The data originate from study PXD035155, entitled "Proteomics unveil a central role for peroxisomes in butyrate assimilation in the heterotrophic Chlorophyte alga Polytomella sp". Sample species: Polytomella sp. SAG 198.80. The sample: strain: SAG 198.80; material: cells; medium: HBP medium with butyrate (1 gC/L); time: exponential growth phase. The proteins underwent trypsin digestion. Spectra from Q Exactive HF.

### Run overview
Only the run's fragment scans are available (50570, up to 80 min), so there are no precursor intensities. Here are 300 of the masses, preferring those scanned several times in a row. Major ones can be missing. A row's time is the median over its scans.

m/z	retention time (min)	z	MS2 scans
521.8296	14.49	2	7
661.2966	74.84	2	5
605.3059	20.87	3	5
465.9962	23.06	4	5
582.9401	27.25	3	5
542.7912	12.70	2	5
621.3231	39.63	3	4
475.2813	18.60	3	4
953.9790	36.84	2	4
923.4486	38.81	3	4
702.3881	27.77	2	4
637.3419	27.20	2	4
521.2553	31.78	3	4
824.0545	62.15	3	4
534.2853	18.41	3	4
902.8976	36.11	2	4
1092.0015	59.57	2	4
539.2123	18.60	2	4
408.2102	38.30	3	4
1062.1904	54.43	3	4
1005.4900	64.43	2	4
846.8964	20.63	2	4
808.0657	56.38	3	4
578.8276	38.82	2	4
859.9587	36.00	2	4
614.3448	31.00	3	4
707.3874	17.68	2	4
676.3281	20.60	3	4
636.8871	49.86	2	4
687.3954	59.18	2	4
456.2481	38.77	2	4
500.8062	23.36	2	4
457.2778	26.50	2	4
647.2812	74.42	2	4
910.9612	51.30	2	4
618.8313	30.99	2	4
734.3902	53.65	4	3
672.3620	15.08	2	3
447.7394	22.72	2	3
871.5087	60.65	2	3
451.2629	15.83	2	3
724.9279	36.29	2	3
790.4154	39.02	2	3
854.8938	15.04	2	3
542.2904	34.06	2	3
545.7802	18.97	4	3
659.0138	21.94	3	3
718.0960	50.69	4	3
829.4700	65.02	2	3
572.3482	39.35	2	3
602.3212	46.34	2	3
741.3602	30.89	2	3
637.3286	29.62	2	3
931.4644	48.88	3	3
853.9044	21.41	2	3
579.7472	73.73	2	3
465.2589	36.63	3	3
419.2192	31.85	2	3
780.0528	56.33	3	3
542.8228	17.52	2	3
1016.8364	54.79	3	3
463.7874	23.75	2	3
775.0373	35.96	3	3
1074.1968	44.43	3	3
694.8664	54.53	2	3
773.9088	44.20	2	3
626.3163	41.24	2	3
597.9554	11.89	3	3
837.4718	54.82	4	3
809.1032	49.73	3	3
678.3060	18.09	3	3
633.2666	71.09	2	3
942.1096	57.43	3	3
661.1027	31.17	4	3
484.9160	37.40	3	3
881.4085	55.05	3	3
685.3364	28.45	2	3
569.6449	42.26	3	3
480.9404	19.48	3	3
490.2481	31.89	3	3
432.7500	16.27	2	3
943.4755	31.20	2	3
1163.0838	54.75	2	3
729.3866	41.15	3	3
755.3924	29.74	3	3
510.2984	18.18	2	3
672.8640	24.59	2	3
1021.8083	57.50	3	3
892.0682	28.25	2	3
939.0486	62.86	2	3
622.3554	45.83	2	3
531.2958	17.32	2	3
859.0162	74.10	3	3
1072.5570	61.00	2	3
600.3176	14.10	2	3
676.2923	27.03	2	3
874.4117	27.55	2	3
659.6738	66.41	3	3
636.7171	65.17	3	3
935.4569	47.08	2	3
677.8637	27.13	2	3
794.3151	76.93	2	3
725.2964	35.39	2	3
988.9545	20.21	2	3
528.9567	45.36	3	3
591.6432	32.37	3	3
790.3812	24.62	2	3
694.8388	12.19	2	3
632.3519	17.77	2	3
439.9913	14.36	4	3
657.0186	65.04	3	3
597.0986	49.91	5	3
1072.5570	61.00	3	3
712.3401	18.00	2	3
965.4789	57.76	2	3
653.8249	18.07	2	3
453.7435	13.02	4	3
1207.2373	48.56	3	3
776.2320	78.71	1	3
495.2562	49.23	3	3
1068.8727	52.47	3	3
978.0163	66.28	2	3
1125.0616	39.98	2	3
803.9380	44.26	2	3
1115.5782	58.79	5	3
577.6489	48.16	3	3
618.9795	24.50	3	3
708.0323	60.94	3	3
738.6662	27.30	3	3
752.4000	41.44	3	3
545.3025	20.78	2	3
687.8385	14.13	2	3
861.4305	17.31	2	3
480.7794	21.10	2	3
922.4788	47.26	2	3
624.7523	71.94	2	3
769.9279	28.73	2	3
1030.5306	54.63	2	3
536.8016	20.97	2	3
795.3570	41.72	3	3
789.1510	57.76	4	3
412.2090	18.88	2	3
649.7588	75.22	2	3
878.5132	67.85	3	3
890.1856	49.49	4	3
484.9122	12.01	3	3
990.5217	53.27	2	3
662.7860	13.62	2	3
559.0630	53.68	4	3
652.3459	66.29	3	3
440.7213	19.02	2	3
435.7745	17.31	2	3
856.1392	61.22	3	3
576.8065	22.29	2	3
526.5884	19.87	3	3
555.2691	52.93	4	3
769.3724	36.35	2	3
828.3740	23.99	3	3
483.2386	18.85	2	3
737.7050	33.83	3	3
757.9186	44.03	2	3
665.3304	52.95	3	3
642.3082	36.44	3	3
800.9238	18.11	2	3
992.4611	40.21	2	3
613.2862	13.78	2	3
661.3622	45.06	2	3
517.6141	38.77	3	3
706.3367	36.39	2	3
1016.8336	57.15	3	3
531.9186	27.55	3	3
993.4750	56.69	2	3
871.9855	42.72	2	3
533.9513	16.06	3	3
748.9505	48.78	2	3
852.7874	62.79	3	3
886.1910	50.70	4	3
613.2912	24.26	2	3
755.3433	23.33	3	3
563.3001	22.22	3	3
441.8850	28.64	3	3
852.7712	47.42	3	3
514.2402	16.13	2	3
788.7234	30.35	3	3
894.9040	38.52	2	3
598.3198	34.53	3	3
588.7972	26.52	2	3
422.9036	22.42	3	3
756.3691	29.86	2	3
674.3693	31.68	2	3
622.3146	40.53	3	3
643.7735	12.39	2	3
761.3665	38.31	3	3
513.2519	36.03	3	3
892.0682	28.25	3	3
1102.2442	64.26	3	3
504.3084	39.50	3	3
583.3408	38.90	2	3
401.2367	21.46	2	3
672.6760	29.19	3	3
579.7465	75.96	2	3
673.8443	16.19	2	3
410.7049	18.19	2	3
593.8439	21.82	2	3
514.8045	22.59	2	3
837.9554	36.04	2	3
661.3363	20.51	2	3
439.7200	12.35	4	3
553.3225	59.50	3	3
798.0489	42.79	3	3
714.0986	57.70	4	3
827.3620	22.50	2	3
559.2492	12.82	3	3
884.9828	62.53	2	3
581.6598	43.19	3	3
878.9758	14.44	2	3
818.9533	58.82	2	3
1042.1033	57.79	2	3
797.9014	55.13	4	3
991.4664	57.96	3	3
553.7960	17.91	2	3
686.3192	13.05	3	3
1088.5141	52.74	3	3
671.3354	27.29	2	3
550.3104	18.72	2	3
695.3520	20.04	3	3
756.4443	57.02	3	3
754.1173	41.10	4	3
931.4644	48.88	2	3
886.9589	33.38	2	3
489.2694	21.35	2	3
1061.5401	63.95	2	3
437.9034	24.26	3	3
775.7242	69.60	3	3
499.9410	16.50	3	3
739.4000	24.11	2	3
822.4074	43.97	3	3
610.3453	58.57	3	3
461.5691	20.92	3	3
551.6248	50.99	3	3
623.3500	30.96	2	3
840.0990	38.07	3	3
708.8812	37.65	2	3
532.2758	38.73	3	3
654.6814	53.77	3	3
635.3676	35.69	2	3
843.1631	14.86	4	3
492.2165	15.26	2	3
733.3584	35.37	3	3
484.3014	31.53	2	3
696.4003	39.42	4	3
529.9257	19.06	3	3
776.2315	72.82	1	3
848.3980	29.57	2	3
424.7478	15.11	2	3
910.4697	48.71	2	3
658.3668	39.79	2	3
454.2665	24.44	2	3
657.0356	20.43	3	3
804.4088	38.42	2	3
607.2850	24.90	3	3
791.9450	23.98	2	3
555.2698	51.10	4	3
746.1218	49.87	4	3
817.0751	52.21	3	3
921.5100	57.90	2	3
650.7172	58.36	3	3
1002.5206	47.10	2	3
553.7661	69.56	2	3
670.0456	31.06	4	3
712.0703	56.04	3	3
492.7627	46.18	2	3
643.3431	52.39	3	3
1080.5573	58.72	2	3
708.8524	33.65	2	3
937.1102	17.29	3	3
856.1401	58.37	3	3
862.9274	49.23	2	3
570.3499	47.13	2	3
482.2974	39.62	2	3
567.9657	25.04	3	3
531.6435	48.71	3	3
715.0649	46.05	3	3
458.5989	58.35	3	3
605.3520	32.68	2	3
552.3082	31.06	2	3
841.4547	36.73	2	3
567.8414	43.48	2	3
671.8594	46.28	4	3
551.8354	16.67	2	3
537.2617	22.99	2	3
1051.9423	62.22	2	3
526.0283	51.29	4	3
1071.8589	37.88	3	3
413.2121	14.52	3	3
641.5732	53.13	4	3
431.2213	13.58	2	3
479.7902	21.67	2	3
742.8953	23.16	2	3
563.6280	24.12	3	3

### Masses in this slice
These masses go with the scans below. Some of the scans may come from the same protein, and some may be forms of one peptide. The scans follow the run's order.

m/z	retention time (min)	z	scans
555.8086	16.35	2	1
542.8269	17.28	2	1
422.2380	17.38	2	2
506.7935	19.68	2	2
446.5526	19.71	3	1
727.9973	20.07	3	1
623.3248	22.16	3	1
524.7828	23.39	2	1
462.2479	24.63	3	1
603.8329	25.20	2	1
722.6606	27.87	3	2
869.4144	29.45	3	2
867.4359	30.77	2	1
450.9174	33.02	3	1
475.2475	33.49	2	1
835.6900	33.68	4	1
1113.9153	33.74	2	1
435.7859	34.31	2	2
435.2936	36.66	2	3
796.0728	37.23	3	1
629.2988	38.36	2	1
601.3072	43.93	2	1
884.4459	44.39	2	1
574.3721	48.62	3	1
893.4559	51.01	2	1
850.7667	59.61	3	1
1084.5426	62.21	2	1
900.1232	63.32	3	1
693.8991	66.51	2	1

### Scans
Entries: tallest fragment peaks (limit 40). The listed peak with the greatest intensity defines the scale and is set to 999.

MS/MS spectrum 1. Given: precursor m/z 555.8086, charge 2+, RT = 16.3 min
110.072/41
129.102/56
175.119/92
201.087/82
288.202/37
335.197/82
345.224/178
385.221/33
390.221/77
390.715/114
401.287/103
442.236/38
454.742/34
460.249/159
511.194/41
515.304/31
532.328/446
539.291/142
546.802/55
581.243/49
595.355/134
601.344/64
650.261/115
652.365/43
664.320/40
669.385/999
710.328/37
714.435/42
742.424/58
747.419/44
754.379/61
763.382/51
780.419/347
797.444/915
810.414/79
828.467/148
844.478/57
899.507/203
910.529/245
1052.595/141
Top candidate: EAIQHMIIR (0.70); else EALQHMILR (0.30)
Matched peaks, assuming the first: 110.07 imm(H), 175.12 y1, 201.09 b2, 288.20 y2, 335.20 y5^2, 390.72 y6-NH3^2, 401.29 y3, 515.30 y4-NH3, 532.33 y4, 546.80 precursor-H2O^2, 652.37 y5-NH3, 669.39 y5, 710.33 b6, 780.42 y6-NH3, 797.44 y6, 910.53 y7

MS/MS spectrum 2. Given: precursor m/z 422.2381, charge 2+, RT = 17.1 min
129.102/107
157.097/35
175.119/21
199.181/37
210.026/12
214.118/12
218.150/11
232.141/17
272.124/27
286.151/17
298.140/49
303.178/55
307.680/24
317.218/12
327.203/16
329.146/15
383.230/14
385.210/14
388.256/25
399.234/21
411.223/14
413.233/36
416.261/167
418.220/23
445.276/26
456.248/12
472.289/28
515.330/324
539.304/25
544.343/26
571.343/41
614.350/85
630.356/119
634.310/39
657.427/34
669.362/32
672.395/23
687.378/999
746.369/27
Top candidate: GVGDVLAGR (0.99)
Matched peaks: 129.10 a2, 157.10 b2, 175.12 y1, 214.12 b3, 232.14 y2, 272.12 int. VGD, 286.15 y3-NH3, 303.18 y3, 329.15 b4, 385.21 y8-NH3^2, 399.23 y4-NH3, 413.23 precursor-H2O^2, 416.26 y4, 515.33 y5, 630.36 y6, 669.36 b8, 687.38 y7

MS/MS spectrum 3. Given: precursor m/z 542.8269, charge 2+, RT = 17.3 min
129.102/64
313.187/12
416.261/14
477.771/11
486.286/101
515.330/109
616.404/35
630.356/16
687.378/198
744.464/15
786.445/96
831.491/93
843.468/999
Against scan 2, the neutral mass is about 241.18 Da heavier. Shared peaks include scan 2's y4, y5, y6 and y7.
Top candidate: IKGVGDVLAGR (0.99)
Matched peaks: 416.26 y4, 477.77 y10-NH3^2, 486.29 y10^2, 515.33 y5, 630.36 y6, 687.38 y7, 786.45 y8, 843.47 y9

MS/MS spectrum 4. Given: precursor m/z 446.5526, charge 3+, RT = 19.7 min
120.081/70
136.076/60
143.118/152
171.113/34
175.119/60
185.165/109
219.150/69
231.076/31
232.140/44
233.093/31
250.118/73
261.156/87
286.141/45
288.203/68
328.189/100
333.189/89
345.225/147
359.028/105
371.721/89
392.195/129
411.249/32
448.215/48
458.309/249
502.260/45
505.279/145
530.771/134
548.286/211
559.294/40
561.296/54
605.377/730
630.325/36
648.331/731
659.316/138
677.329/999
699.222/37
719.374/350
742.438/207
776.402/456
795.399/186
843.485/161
Top candidate: NYGC[Carbamidomethyl]THFIIGR (0.99)
Matched peaks: 120.08 imm(F), 136.08 imm(Y), 175.12 y1, 232.14 y2, 250.12 a2, 345.23 y3, 371.72 y6^2, 458.31 y4, 502.26 y8^2, 530.77 y9^2, 605.38 y5, 742.44 y6, 843.49 y7

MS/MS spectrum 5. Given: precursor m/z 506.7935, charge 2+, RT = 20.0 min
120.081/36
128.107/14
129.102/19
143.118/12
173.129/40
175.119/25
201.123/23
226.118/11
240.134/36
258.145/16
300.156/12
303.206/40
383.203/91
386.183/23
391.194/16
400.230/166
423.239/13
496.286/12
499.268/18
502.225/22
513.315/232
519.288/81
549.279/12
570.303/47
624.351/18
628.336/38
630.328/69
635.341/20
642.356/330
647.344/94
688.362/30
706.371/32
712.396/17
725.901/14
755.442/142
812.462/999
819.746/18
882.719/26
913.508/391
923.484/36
Top candidate: VTGLELPQR (0.99)
Matched peaks: 173.13 a2, 175.12 y1, 201.12 b2, 226.12 int. PQ, 240.13 b3-H2O, 258.15 b3, 300.16 int. GLE, 383.20 y3-NH3, 400.23 y3, 496.29 y4-NH3, 513.32 y4, 624.35 y5-H2O, 642.36 y5, 755.44 y6, 812.46 y7, 913.51 y8
Probably co-isolated: FTHLAWIQTDRK (3+), giving 386.18 b3, 499.27 b4, 519.29 y4, 570.30 b5, 647.34 y5

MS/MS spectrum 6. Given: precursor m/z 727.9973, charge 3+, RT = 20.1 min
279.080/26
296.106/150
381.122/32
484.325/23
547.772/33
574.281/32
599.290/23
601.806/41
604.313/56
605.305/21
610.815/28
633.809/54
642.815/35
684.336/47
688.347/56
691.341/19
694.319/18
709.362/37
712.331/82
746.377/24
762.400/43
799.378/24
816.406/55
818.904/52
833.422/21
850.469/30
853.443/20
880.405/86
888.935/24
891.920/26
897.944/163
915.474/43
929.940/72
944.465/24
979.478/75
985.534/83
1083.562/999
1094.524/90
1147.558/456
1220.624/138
Top candidate: C[Carbamidomethyl]YGTSSLEHPAVQM[Oxidation]VAMER (0.85); else something unlisted (0.15)
Matched peaks: 296.11 a2, 381.12 b3, 574.28 y10^2, 605.31 y5, 610.82 y11-CH4SO^2, 633.81 y11-H2O^2, 642.82 y11^2, 688.35 y6-CH4SO, 816.41 y7-CH4SO, 880.41 y7, 897.94 y17-CH4SO^2, 915.47 y8-CH4SO, 929.94 y17^2, 979.48 y8, 1083.56 y10-CH4SO, 1147.56 y10, 1220.62 y11-CH4SO

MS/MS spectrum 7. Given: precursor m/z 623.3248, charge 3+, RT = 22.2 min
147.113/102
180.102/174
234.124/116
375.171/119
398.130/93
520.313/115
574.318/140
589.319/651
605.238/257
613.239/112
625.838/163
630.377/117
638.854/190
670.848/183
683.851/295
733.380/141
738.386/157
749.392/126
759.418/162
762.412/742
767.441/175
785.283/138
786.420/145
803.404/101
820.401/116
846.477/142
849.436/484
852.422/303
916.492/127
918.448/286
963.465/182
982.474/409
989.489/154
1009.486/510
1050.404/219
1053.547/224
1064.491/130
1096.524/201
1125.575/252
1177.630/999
Top candidate: LM[Oxidation]NLMAPANQHQELIK with an M+1 precursor (0.70); else LMNLM[Oxidation]APANQHQELIK with an M+1 precursor (0.10); else something unlisted (0.20)
Matched peaks, assuming the first: 147.11 y1, 375.17 b3, 589.32 y10^2, 630.38 y5, 738.39 y13-NH3^2, 767.44 y6, 852.42 b15-NH3^2, 1177.63 y10

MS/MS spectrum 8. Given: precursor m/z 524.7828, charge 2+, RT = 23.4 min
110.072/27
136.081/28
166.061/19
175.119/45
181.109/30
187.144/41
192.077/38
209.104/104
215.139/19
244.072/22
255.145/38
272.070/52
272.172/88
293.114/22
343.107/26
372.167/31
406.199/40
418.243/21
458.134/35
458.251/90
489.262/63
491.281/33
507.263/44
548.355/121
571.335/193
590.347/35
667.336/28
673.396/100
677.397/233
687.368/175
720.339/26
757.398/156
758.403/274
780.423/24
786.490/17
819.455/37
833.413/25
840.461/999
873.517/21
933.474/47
Top candidate: AHYELFIR (0.99)
Matched peaks: 110.07 imm(H), 175.12 y1, 181.11 a2, 209.10 b2, 293.11 int. YE, 372.17 b3, 406.20 int. YEL, 418.24 y3-NH3, 489.26 y7^2, 548.36 y4, 677.40 y5, 840.46 y6

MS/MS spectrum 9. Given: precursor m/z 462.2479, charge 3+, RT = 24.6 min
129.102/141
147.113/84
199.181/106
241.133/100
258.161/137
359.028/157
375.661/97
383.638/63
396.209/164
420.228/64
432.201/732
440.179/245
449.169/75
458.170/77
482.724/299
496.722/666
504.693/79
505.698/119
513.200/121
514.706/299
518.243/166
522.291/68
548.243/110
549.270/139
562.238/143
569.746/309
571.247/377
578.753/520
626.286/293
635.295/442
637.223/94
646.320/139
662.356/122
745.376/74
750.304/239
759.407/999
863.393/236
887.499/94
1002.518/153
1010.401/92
Top candidate: WVPDKPLEC[Carbamidomethyl]LK (0.99)
Matched peaks: 129.10 y1-H2O, 147.11 y1, 258.16 a2, 420.23 y3, 549.27 y4, 662.36 y5, 759.41 y6, 887.50 y7

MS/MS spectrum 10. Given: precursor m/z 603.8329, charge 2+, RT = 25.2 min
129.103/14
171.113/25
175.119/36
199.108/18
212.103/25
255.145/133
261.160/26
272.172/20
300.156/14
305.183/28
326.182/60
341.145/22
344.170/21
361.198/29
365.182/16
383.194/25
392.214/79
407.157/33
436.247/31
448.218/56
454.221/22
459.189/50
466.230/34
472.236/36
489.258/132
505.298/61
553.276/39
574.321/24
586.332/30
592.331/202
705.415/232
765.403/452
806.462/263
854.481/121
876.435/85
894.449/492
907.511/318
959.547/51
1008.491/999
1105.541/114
Top candidate: EGLTTLSLSGTK (0.99)
Matched peaks: 129.10 y1-H2O, 300.16 b3, 305.18 y3, 383.19 b4-H2O, 392.21 y4, 505.30 y5, 574.32 y6-H2O, 592.33 y6, 705.42 y7, 806.46 y8, 907.51 y9

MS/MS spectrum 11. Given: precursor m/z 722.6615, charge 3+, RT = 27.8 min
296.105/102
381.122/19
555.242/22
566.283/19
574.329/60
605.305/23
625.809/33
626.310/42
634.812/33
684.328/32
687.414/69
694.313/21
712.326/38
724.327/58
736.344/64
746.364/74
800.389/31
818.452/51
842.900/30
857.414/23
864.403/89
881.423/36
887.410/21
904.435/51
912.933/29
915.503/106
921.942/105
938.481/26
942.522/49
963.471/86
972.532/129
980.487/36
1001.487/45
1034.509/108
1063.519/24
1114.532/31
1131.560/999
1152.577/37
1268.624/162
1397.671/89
Against scan 6, this peptide measures about 16.01 Da lighter. Recurring here: scan 6's b3 and y5. Shifted by that mass, divided by the ion's charge: that scan's y7 to 864.40, y8 to 963.47, y10 to 1131.56, y10^2 to 566.28, y11^2 to 634.81.
Top candidate: C[Carbamidomethyl]YGTSSLEHPAVQMVAMER (0.99)
Matched peaks: 296.11 a2, 381.12 b3, 566.28 y10^2, 605.31 y5, 625.81 y11-H2O^2, 626.31 y11-H2O^2 M+1, 634.81 y11^2, 736.34 y6, 842.90 y15^2, 864.40 y7, 912.93 y17-H2O^2, 921.94 y17^2, 963.47 y8, 1034.51 y9, 1114.53 y10-NH3, 1131.56 y10, 1268.62 y11, 1397.67 y12

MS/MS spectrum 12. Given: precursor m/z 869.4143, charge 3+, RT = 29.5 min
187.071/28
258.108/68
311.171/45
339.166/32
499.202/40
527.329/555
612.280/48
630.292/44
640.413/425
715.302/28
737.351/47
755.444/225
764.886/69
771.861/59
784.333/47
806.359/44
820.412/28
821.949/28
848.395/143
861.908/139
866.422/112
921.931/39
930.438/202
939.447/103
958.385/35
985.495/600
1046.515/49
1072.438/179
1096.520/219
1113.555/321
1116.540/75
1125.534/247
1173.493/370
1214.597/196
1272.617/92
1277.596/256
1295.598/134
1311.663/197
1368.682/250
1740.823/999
Top candidate: EGAVC[Carbamidomethyl]LVHPTC[Propionamide]GPTQDDDIPGVVR (0.90)
Matched peaks: 187.07 b2, 258.11 b3, 339.17 b4-H2O, 499.20 b5-H2O, 527.33 y5, 612.28 b6-H2O, 630.29 b6, 640.41 y6, 755.44 y7, 771.86 y14^2, 848.40 b8-H2O, 861.91 y16-H2O^2, 866.42 b8, 930.44 y17-H2O^2, 939.45 y17^2, 985.50 y9, 1046.52 b10-H2O, 1096.52 y10-NH3, 1113.56 y10, 1116.54 y20-H2O^2, 1125.53 y20^2, 1214.60 y11, 1277.60 b12-H2O, 1295.60 b12, 1311.66 y12, 1368.68 y13, 1740.82 y16

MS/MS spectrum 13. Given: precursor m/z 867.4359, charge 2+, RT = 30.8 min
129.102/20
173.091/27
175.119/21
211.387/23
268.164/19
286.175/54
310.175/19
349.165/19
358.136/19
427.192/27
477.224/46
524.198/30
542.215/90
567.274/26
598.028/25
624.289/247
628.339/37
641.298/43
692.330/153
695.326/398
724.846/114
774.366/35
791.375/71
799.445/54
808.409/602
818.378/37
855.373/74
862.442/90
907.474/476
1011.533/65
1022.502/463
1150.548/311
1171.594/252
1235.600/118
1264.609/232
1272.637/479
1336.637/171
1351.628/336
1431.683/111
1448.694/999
Top candidate: ATLPSNQDVLAFQC[Propionamide]R (0.90)
Matched peaks: 173.09 b2, 175.12 y1, 268.16 b3-H2O, 286.18 b3, 349.17 y2, 358.14 int. NQD, 427.19 int. PSNQ, 477.22 y3, 542.22 int. PSNQD, 567.27 b6-NH3, 624.29 y4, 695.33 y5, 724.85 y12^2, 791.38 y6-NH3, 808.41 y6, 907.47 y7, 1022.50 y8, 1150.55 y9, 1264.61 y10, 1351.63 y11, 1431.68 y12-NH3, 1448.69 y12

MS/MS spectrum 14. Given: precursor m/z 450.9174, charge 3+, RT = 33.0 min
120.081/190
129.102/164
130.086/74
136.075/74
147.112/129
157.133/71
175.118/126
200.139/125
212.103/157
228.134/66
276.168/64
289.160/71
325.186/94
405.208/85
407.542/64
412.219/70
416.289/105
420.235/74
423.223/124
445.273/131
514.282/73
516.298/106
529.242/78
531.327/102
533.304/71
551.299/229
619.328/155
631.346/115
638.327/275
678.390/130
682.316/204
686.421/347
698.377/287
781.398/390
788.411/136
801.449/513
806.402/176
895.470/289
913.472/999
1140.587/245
Top candidate: LPNLSQFKFEK (0.99)
Matched peaks: 120.08 imm(F), 129.10 y1-H2O, 130.09 y1-NH3, 147.11 y1, 200.14 int. NL-CO, 212.10 int. PN, 228.13 int. NL, 276.17 y4^2, 325.19 b3, 405.21 y3-H2O, 412.22 int. PNLS, 423.22 y3, 533.30 y4-H2O, 619.33 y10^2, 698.38 y5, 895.47 y7-H2O, 913.47 y7, 1140.59 y9

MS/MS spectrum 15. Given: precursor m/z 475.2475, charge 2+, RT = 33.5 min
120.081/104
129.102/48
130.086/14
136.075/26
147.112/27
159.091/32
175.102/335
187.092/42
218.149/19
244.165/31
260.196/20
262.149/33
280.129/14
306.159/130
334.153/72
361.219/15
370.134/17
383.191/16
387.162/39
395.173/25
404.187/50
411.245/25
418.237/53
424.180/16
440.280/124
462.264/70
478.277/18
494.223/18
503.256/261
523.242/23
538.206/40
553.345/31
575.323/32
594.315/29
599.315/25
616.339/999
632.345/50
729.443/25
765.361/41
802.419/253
Top candidate: FWLVNDR (0.98)
Matched peaks: 120.08 imm(F), 159.09 imm(W), 306.16 a2, 334.15 b2, 387.16 y3-NH3, 404.19 y3, 503.26 y4, 599.32 y5-NH3, 616.34 y5, 802.42 y6

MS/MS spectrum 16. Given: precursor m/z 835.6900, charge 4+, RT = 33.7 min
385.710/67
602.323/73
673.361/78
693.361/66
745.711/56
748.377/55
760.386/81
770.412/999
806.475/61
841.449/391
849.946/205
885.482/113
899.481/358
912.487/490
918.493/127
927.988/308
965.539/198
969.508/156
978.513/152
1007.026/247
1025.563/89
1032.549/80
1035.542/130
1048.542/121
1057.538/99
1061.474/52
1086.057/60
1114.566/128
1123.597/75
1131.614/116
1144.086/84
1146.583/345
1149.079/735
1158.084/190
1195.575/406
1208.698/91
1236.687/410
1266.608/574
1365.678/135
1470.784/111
Top candidate: DVVRPLIGDGTLPHGGGGVGTGTGGSLAAPAAGEIGR (0.99)
Matched peaks: 385.71 y8^2, 602.32 y6, 673.36 y7, 770.41 y8, 841.45 y9, 849.95 b18^2, 899.48 b19^2, 912.49 y10, 927.99 b20^2, 965.54 b9, 969.51 b21-H2O^2, 978.51 b21^2, 1007.03 b22^2, 1025.56 y11, 1048.54 b23-H2O^2, 1057.54 b23^2, 1086.06 b24^2, 1114.57 b25^2, 1123.60 b11, 1149.08 b26-H2O^2, 1158.08 b26^2, 1208.70 a12, 1236.69 b12, 1470.78 b14

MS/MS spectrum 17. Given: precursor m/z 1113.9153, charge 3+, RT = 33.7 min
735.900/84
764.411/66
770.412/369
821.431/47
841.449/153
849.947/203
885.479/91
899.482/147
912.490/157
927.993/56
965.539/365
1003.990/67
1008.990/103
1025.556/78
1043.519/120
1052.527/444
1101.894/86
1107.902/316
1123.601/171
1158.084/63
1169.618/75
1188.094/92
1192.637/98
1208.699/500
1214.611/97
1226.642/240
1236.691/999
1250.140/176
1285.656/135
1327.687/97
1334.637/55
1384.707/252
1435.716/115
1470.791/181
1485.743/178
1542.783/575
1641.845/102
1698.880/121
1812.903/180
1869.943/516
The same neutral mass as scan 16, at another charge and at about the same time. The peaks in common include that scan's b18^2, b19^2, b20^2, b26^2, y8, y9, y10 and y11.
Top candidate: DVVRPLIGDGTLPHGGGGVGTGTGGSLAAPAAGEIGR (0.99)
Matched peaks: 735.90 b14^2, 764.41 b15^2, 770.41 y8, 821.43 b17^2, 841.45 y9, 849.95 b18^2, 899.48 b19^2, 912.49 y10, 927.99 b20^2, 965.54 b9, 1003.99 y24^2, 1025.56 y11, 1043.52 y25-H2O^2, 1052.53 y25^2, 1107.90 precursor-H2O^3, 1123.60 b11, 1158.08 b26^2, 1169.62 y13, 1188.09 y28^2, 1214.61 b27^2, 1226.64 y14, 1236.69 b12, 1250.14 b28^2, 1285.66 b29^2, 1327.69 y15, 1384.71 y16, 1435.72 y33^2, 1470.79 b14, 1485.74 y17, 1542.78 y18, 1641.85 b17, 1698.88 b18, 1812.90 y22, 1869.94 y23

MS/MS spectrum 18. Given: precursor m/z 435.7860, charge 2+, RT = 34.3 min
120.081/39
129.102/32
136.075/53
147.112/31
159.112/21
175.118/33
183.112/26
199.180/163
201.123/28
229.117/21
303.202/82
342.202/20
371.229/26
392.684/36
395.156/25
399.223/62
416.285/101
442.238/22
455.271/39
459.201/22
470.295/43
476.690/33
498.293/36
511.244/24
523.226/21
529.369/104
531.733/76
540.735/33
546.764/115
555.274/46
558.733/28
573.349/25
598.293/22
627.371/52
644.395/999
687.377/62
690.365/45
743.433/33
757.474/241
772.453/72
Top candidate: LLN[Deamidated]LLGVK (0.99)
Matched peaks: 129.10 y1-H2O, 147.11 y1, 199.18 a2, 201.12 int. LN[Deamidated]-CO, 229.12 int. LN[Deamidated], 303.20 y3, 342.20 b3, 399.22 int. N[Deamidated]LLG, 416.29 y4, 529.37 y5, 627.37 y6-NH3, 644.40 y6, 757.47 y7

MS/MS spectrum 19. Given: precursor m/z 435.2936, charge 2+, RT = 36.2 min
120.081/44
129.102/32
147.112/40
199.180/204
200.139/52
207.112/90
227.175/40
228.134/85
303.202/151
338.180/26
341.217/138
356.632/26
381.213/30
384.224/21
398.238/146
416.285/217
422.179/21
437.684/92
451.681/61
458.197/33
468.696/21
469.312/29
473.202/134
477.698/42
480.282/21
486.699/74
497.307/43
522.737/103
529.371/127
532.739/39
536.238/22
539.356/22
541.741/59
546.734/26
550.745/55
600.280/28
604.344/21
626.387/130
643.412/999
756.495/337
Against scan 18, the neutral mass is about 0.98 Da lighter. Recurring here: scan 18's y1, y3, y4 and y5. Moved by the same mass: scan 18's b3 to 341.22, y6 to 643.41, y7 to 756.50.
Top candidate: LLNLLGVK (0.99)
Matched peaks: 129.10 y1-H2O, 147.11 y1, 199.18 a2, 200.14 int. LN-CO, 227.18 b2, 228.13 int. LN, 303.20 y3, 341.22 b3, 398.24 int. NLLG, 416.29 y4, 529.37 y5, 626.39 y6-NH3, 643.41 y6, 756.50 y7

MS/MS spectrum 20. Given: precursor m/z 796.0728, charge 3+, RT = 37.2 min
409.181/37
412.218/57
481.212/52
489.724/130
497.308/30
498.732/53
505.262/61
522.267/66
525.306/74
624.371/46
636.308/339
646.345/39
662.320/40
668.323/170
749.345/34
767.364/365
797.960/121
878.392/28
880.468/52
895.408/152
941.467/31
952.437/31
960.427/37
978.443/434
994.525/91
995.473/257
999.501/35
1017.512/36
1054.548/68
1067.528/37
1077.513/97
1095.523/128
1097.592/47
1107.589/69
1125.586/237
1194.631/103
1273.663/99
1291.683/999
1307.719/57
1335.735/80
Top candidate: HAAELNMQTVPSLNIVYTEQK (0.99)
Matched peaks: 409.18 b4, 412.22 int. PSLN, 489.72 b9-H2O^2, 498.73 b9^2, 505.26 y4, 522.27 b5, 624.37 int. PSLNIV, 636.31 b6, 646.35 y11^2, 668.32 y5, 749.35 b7-H2O, 878.39 b8-NH3, 880.47 y7, 895.41 b8, 941.47 b17^2, 978.44 b9-H2O, 994.53 y8, 1067.53 a10, 1077.51 b10-H2O, 1095.52 b10, 1107.59 y9, 1194.63 y10, 1273.66 y11-H2O, 1291.68 y11

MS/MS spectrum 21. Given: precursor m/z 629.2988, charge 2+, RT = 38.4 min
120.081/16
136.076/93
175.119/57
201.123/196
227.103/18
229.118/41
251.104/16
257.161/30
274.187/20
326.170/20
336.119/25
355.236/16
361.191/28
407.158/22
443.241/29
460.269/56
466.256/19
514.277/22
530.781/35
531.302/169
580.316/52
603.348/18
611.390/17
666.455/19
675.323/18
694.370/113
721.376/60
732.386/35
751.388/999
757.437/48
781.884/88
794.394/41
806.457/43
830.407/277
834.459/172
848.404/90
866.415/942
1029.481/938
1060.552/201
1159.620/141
Top candidate: DLYDGYAWVR (0.99)
Matched peaks: 136.08 imm(Y), 175.12 y1, 201.12 a2, 229.12 b2, 257.16 y2-NH3, 274.19 y2, 336.12 int. YDG, 407.16 int. DGYA, 443.24 y3-NH3, 460.27 y3, 514.28 y4-NH3, 531.30 y4, 694.37 y5, 751.39 y6, 848.40 y7-H2O, 866.42 y7, 1029.48 y8

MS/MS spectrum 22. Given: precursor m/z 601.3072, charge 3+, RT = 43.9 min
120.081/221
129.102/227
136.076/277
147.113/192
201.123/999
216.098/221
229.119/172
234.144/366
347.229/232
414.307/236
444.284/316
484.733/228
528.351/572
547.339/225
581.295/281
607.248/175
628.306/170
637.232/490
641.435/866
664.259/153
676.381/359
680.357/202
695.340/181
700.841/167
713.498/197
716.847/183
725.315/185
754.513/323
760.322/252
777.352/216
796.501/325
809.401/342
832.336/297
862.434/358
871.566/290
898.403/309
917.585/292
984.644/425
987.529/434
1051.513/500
Top candidate: DLNASHLDM[Oxidation]LESILSK (0.90)
Matched peaks: 129.10 y1-H2O, 147.11 y1, 201.12 a2, 229.12 b2, 234.14 y2, 347.23 y3, 547.34 y5, 676.38 y6, 987.53 y9-CH4SO

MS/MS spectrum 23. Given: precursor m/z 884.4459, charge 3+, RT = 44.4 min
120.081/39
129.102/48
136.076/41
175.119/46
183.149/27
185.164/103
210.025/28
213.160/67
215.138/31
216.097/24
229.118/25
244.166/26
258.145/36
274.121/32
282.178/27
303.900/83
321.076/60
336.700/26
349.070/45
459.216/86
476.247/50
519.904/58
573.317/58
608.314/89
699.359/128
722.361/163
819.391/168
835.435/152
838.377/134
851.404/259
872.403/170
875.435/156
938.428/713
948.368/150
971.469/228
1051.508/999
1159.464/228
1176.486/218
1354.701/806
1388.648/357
Top candidate: LVAESMQYHTLDLVLSENYAQAR (0.90)
Matched peaks: 136.08 imm(Y), 175.12 y1, 185.16 a2, 213.16 b2, 215.14 int. TL, 229.12 int. LD, 608.31 y5, 722.36 y6, 851.40 y7, 938.43 y8, 1051.51 y9, 1388.65 b12

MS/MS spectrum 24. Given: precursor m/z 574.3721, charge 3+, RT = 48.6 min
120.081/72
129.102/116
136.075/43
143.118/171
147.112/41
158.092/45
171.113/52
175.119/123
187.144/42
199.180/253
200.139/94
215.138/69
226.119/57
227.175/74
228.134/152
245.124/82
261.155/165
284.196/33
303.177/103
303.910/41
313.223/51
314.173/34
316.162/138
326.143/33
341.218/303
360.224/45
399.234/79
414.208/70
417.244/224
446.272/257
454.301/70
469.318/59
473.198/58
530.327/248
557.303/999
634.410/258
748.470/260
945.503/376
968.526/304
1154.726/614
Against scan 19, this peptide measures about 851.52 Da heavier. Shared peaks include that scan's b2, b3 and y1. Moved by the same mass: that scan's y3 to 1154.73 (y11 here).
Top candidate: LLNLLGVKQLLVGVNK (0.98)
Matched peaks: 129.10 y1-H2O, 147.11 y1, 199.18 a2, 227.18 b2, 261.16 y2, 284.20 int. LLG, 313.22 a3, 341.22 b3, 360.22 y3, 399.23 y4-H2O, 417.24 y4, 454.30 b4, 634.41 y12^2, 1154.73 y11

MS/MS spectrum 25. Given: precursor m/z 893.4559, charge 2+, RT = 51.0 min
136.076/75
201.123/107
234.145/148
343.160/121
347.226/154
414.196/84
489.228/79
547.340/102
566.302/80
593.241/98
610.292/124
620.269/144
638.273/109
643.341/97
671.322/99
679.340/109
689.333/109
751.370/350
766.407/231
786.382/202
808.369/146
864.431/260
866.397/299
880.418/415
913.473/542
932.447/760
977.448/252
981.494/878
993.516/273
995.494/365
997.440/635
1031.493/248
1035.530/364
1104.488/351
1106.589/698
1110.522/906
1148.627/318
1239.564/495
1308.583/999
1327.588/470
Relative to scan 22, this peptide measures about 16.00 Da lighter. The peaks in common include that scan's y2, y3 and y5.
Top candidate: DLNASHLDMLESILSK (0.99)
Matched peaks: 201.12 a2, 234.15 y2, 343.16 b3, 347.23 y3, 414.20 b4, 547.34 y5, 566.30 y10-NH3^2, 620.27 b6-H2O, 643.34 y11^2, 751.37 b7, 866.40 b8, 997.44 b9, 1035.53 y9, 1110.52 b10, 1148.63 y10, 1239.56 b11, 1308.58 b12-H2O

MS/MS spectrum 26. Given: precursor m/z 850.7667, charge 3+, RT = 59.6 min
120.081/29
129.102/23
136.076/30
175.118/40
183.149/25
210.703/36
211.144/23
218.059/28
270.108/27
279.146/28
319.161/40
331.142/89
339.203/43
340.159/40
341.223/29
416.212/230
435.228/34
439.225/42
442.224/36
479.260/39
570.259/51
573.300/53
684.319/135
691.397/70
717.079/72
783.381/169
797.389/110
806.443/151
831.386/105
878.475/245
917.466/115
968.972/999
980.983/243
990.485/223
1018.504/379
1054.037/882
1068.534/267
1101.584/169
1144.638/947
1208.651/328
Top candidate: C[Carbamidomethyl]GLLFGLPIVLDTDREDVVPGDK with a sodium ion in place of a proton (+21.982 Da); the site is not settled (0.40); else something unlisted (0.60)
Matched peaks: 120.08 imm(F), 129.10 y1-H2O, 183.15 int. LP-CO, 211.14 int. LP, 218.06 b2, 270.11 int. PGD, 319.16 y3, 331.14 b3, 416.21 y4, 968.97 b17^2, 1018.50 b18^2, 1054.04 y19^2

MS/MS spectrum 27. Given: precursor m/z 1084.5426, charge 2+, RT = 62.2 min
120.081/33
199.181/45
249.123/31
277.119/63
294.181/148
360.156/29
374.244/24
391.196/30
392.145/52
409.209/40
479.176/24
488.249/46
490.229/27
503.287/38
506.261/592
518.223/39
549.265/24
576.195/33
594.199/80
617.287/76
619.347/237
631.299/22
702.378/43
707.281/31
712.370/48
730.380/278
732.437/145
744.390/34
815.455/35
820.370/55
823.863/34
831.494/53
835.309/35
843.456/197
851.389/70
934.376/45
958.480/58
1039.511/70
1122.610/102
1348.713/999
Top candidate: ILFEDSDPESGFVLLPDFK (0.99)
Matched peaks: 120.08 imm(F), 199.18 a2, 249.12 int. FE-CO, 277.12 int. FE, 294.18 y2, 360.16 int. PDF, 374.24 b3, 391.20 y3-H2O, 392.15 int. FED, 409.21 y3, 479.18 int. FEDS, 488.25 y4-H2O, 503.29 b4, 506.26 y4, 518.22 int. PESGF, 619.35 y5, 732.44 y6, 820.37 b7, 831.49 y7, 1122.61 y10, 1348.71 y12

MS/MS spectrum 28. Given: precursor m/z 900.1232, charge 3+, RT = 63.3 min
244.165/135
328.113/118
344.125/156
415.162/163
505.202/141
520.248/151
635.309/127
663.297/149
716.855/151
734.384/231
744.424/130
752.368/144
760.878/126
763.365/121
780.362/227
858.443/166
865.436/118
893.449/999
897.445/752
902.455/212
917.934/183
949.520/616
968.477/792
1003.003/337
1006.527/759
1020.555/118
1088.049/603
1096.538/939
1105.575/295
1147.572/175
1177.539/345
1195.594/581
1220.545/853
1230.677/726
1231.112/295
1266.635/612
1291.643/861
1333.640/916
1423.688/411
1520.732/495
Top candidate: HDGPLPYIPDDLVAVQAYVLW[Dioxidation]ER (0.85); else something unlisted (0.15)
Matched peaks: 328.11 int. PDD, 505.20 y3-NH3, 520.25 b5, 635.31 y4, 716.86 b13^2, 734.38 y5, 752.37 b14^2, 780.36 b7, 893.45 b8, 897.45 y6, 968.48 y7, 1096.54 y8, 1195.59 y9, 1220.55 b11, 1266.64 y10, 1333.64 b12

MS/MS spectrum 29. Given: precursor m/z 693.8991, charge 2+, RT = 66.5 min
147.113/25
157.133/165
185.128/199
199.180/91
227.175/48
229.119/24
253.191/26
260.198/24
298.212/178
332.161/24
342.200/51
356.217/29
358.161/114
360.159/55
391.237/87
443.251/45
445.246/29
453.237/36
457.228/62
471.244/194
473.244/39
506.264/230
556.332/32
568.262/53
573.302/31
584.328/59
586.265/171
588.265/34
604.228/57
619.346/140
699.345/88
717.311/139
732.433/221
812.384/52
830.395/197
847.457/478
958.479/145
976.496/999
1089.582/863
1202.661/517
Top candidate: AILLEDIIDMIK (0.99)
Matched peaks: 147.11 y1, 157.13 a2, 185.13 b2, 199.18 int. IL-CO, 227.18 int. IL, 229.12 int. DI, 260.20 y2, 298.21 b3, 342.20 int. DII, 356.22 int. LLE, 358.16 int. LED, 360.16 int. IDM, 391.24 y3, 457.23 int. DIID, 471.24 int. LLED, 473.24 int. IIDM, 506.26 y4, 619.35 y5, 732.43 y6, 847.46 y7, 958.48 y8-H2O, 976.50 y8, 1089.58 y9, 1202.66 y10

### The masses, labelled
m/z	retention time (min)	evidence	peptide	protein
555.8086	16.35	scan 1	EAIQHMIIR (I or L uncertain)	sulfate adenylyltransferase (A0A7S0UMV0)
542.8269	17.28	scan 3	IKGVGDVLAGR	Translation elongation factor EFTu-like domain-containing protein (A0A7S0UP08)
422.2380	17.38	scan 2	GVGDVLAGR	Translation elongation factor EFTu-like domain-containing protein (A0A7S0UP08)
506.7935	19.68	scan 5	VTGLELPQR	sulfate adenylyltransferase (A0A7S0UMV0)
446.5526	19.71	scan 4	NYGC[Carbamidomethyl]THFIIGR	sulfate adenylyltransferase (A0A7S0UMV0)
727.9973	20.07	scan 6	C[Carbamidomethyl]YGTSSLEHPAVQM[Oxidation]VAMER	sulfate adenylyltransferase (A0A7S0UMV0)
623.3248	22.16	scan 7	LM[Oxidation]NLMAPANQHQELIK with an M+1 precursor (uncertain)	sulfate adenylyltransferase (A0A7S0UMV0), if the peptide is right
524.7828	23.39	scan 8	AHYELFIR	sulfate adenylyltransferase (A0A7S0UMV0)
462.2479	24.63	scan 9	WVPDKPLEC[Carbamidomethyl]LK	sulfate adenylyltransferase (A0A7S0UMV0)
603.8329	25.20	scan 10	EGLTTLSLSGTK	sulfate adenylyltransferase (A0A7S0UMV0)
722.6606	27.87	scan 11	C[Carbamidomethyl]YGTSSLEHPAVQMVAMER	sulfate adenylyltransferase (A0A7S0UMV0)
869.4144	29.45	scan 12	EGAVC[Carbamidomethyl]LVHPTC[Propionamide]GPTQDDDIPGVVR	sulfate adenylyltransferase (A0A7S0UMV0)
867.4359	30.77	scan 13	ATLPSNQDVLAFQC[Propionamide]R	sulfate adenylyltransferase (A0A7S0UMV0)
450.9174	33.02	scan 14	LPNLSQFKFEK	m7GpppX diphosphatase (A0A7S0YF63)
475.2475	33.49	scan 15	FWLVNDR	Carboxypeptidase (A0A7S0VCK6)
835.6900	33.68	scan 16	DVVRPLIGDGTLPHGGGGVGTGTGGSLAAPAAGEIGR	Uncharacterized protein (A0A7S0YKC6)
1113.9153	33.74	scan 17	DVVRPLIGDGTLPHGGGGVGTGTGGSLAAPAAGEIGR	Uncharacterized protein (A0A7S0YKC6)
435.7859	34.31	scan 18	LLN[Deamidated]LLGVK	Translation elongation factor EFTu-like domain-containing protein (A0A7S0UP08)
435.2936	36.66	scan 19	LLNLLGVK	Translation elongation factor EFTu-like domain-containing protein (A0A7S0UP08)
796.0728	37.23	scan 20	HAAELNMQTVPSLNIVYTEQK	sulfate adenylyltransferase (A0A7S0UMV0)
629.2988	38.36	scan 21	DLYDGYAWVR	Uncharacterized protein (A0A7S0YKC6)
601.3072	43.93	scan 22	DLNASHLDM[Oxidation]LESILSK	m7GpppX diphosphatase (A0A7S0YF63)
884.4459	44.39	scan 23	LVAESMQYHTLDLVLSENYAQAR	Carboxypeptidase (A0A7S0VCK6)
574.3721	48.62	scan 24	LLNLLGVKQLLVGVNK	Translation elongation factor EFTu-like domain-containing protein (A0A7S0UP08)
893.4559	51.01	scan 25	DLNASHLDMLESILSK	m7GpppX diphosphatase (A0A7S0YF63)
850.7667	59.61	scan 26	C[Carbamidomethyl]GLLFGLPIVLDTDREDVVPGDK + a sodium ion in place of a proton (+21.982 Da) (site open) (only a guess)	sulfate adenylyltransferase (A0A7S0UMV0), if the peptide is right
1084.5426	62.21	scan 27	ILFEDSDPESGFVLLPDFK	m7GpppX diphosphatase (A0A7S0YF63)
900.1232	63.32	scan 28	HDGPLPYIPDDLVAVQAYVLW[Dioxidation]ER	Uncharacterized protein (A0A7S0YKC6)
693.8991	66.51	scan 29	AILLEDIIDMIK	m7GpppX diphosphatase (A0A7S0YF63)

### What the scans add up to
- Scans 1, 4, 5, 6, 8, 9, 10, 11, 12, 13 and 20: 10 peptides of sulfate adenylyltransferase (PPAR00522_LOCUS951, A0A7S0UMV0, Polytomella parva). These scans cover residues 168-197, 206-214, 226-240, 246-253, 262-285, 317-325, 327-337, 364-384 and 395-406 of its 437 residues. Scans 7 and 26 may belong here too.
- Scans 2, 3, 18, 19 and 24: 4 peptides of Translation elongation factor EFTu-like domain-containing protein (PPAR00522_LOCUS1716, A0A7S0UP08, Polytomella parva). These scans cover residues 29-44 and 155-165 of its 292 residues.
- Scans 14, 22, 25, 27 and 29: 4 peptides of m7GpppX diphosphatase (PPAR00522_LOCUS9338, A0A7S0YF63, Polytomella parva). These scans cover residues 15-25, 159-177, 202-217 and 265-276 of its 310 residues.
- Scans 15 and 23: 2 peptides of Carboxypeptidase (PPAR00522_LOCUS16499, A0A7S0VCK6, Polytomella parva). These scans cover residues 260-282 and 408-414 of its 571 residues.
- Scans 16, 17, 21 and 28: 3 peptides of Uncharacterized protein (PPAR00522_LOCUS11333, A0A7S0YKC6, Polytomella parva). These scans cover residues 35-44 and 98-157 of its 258 residues.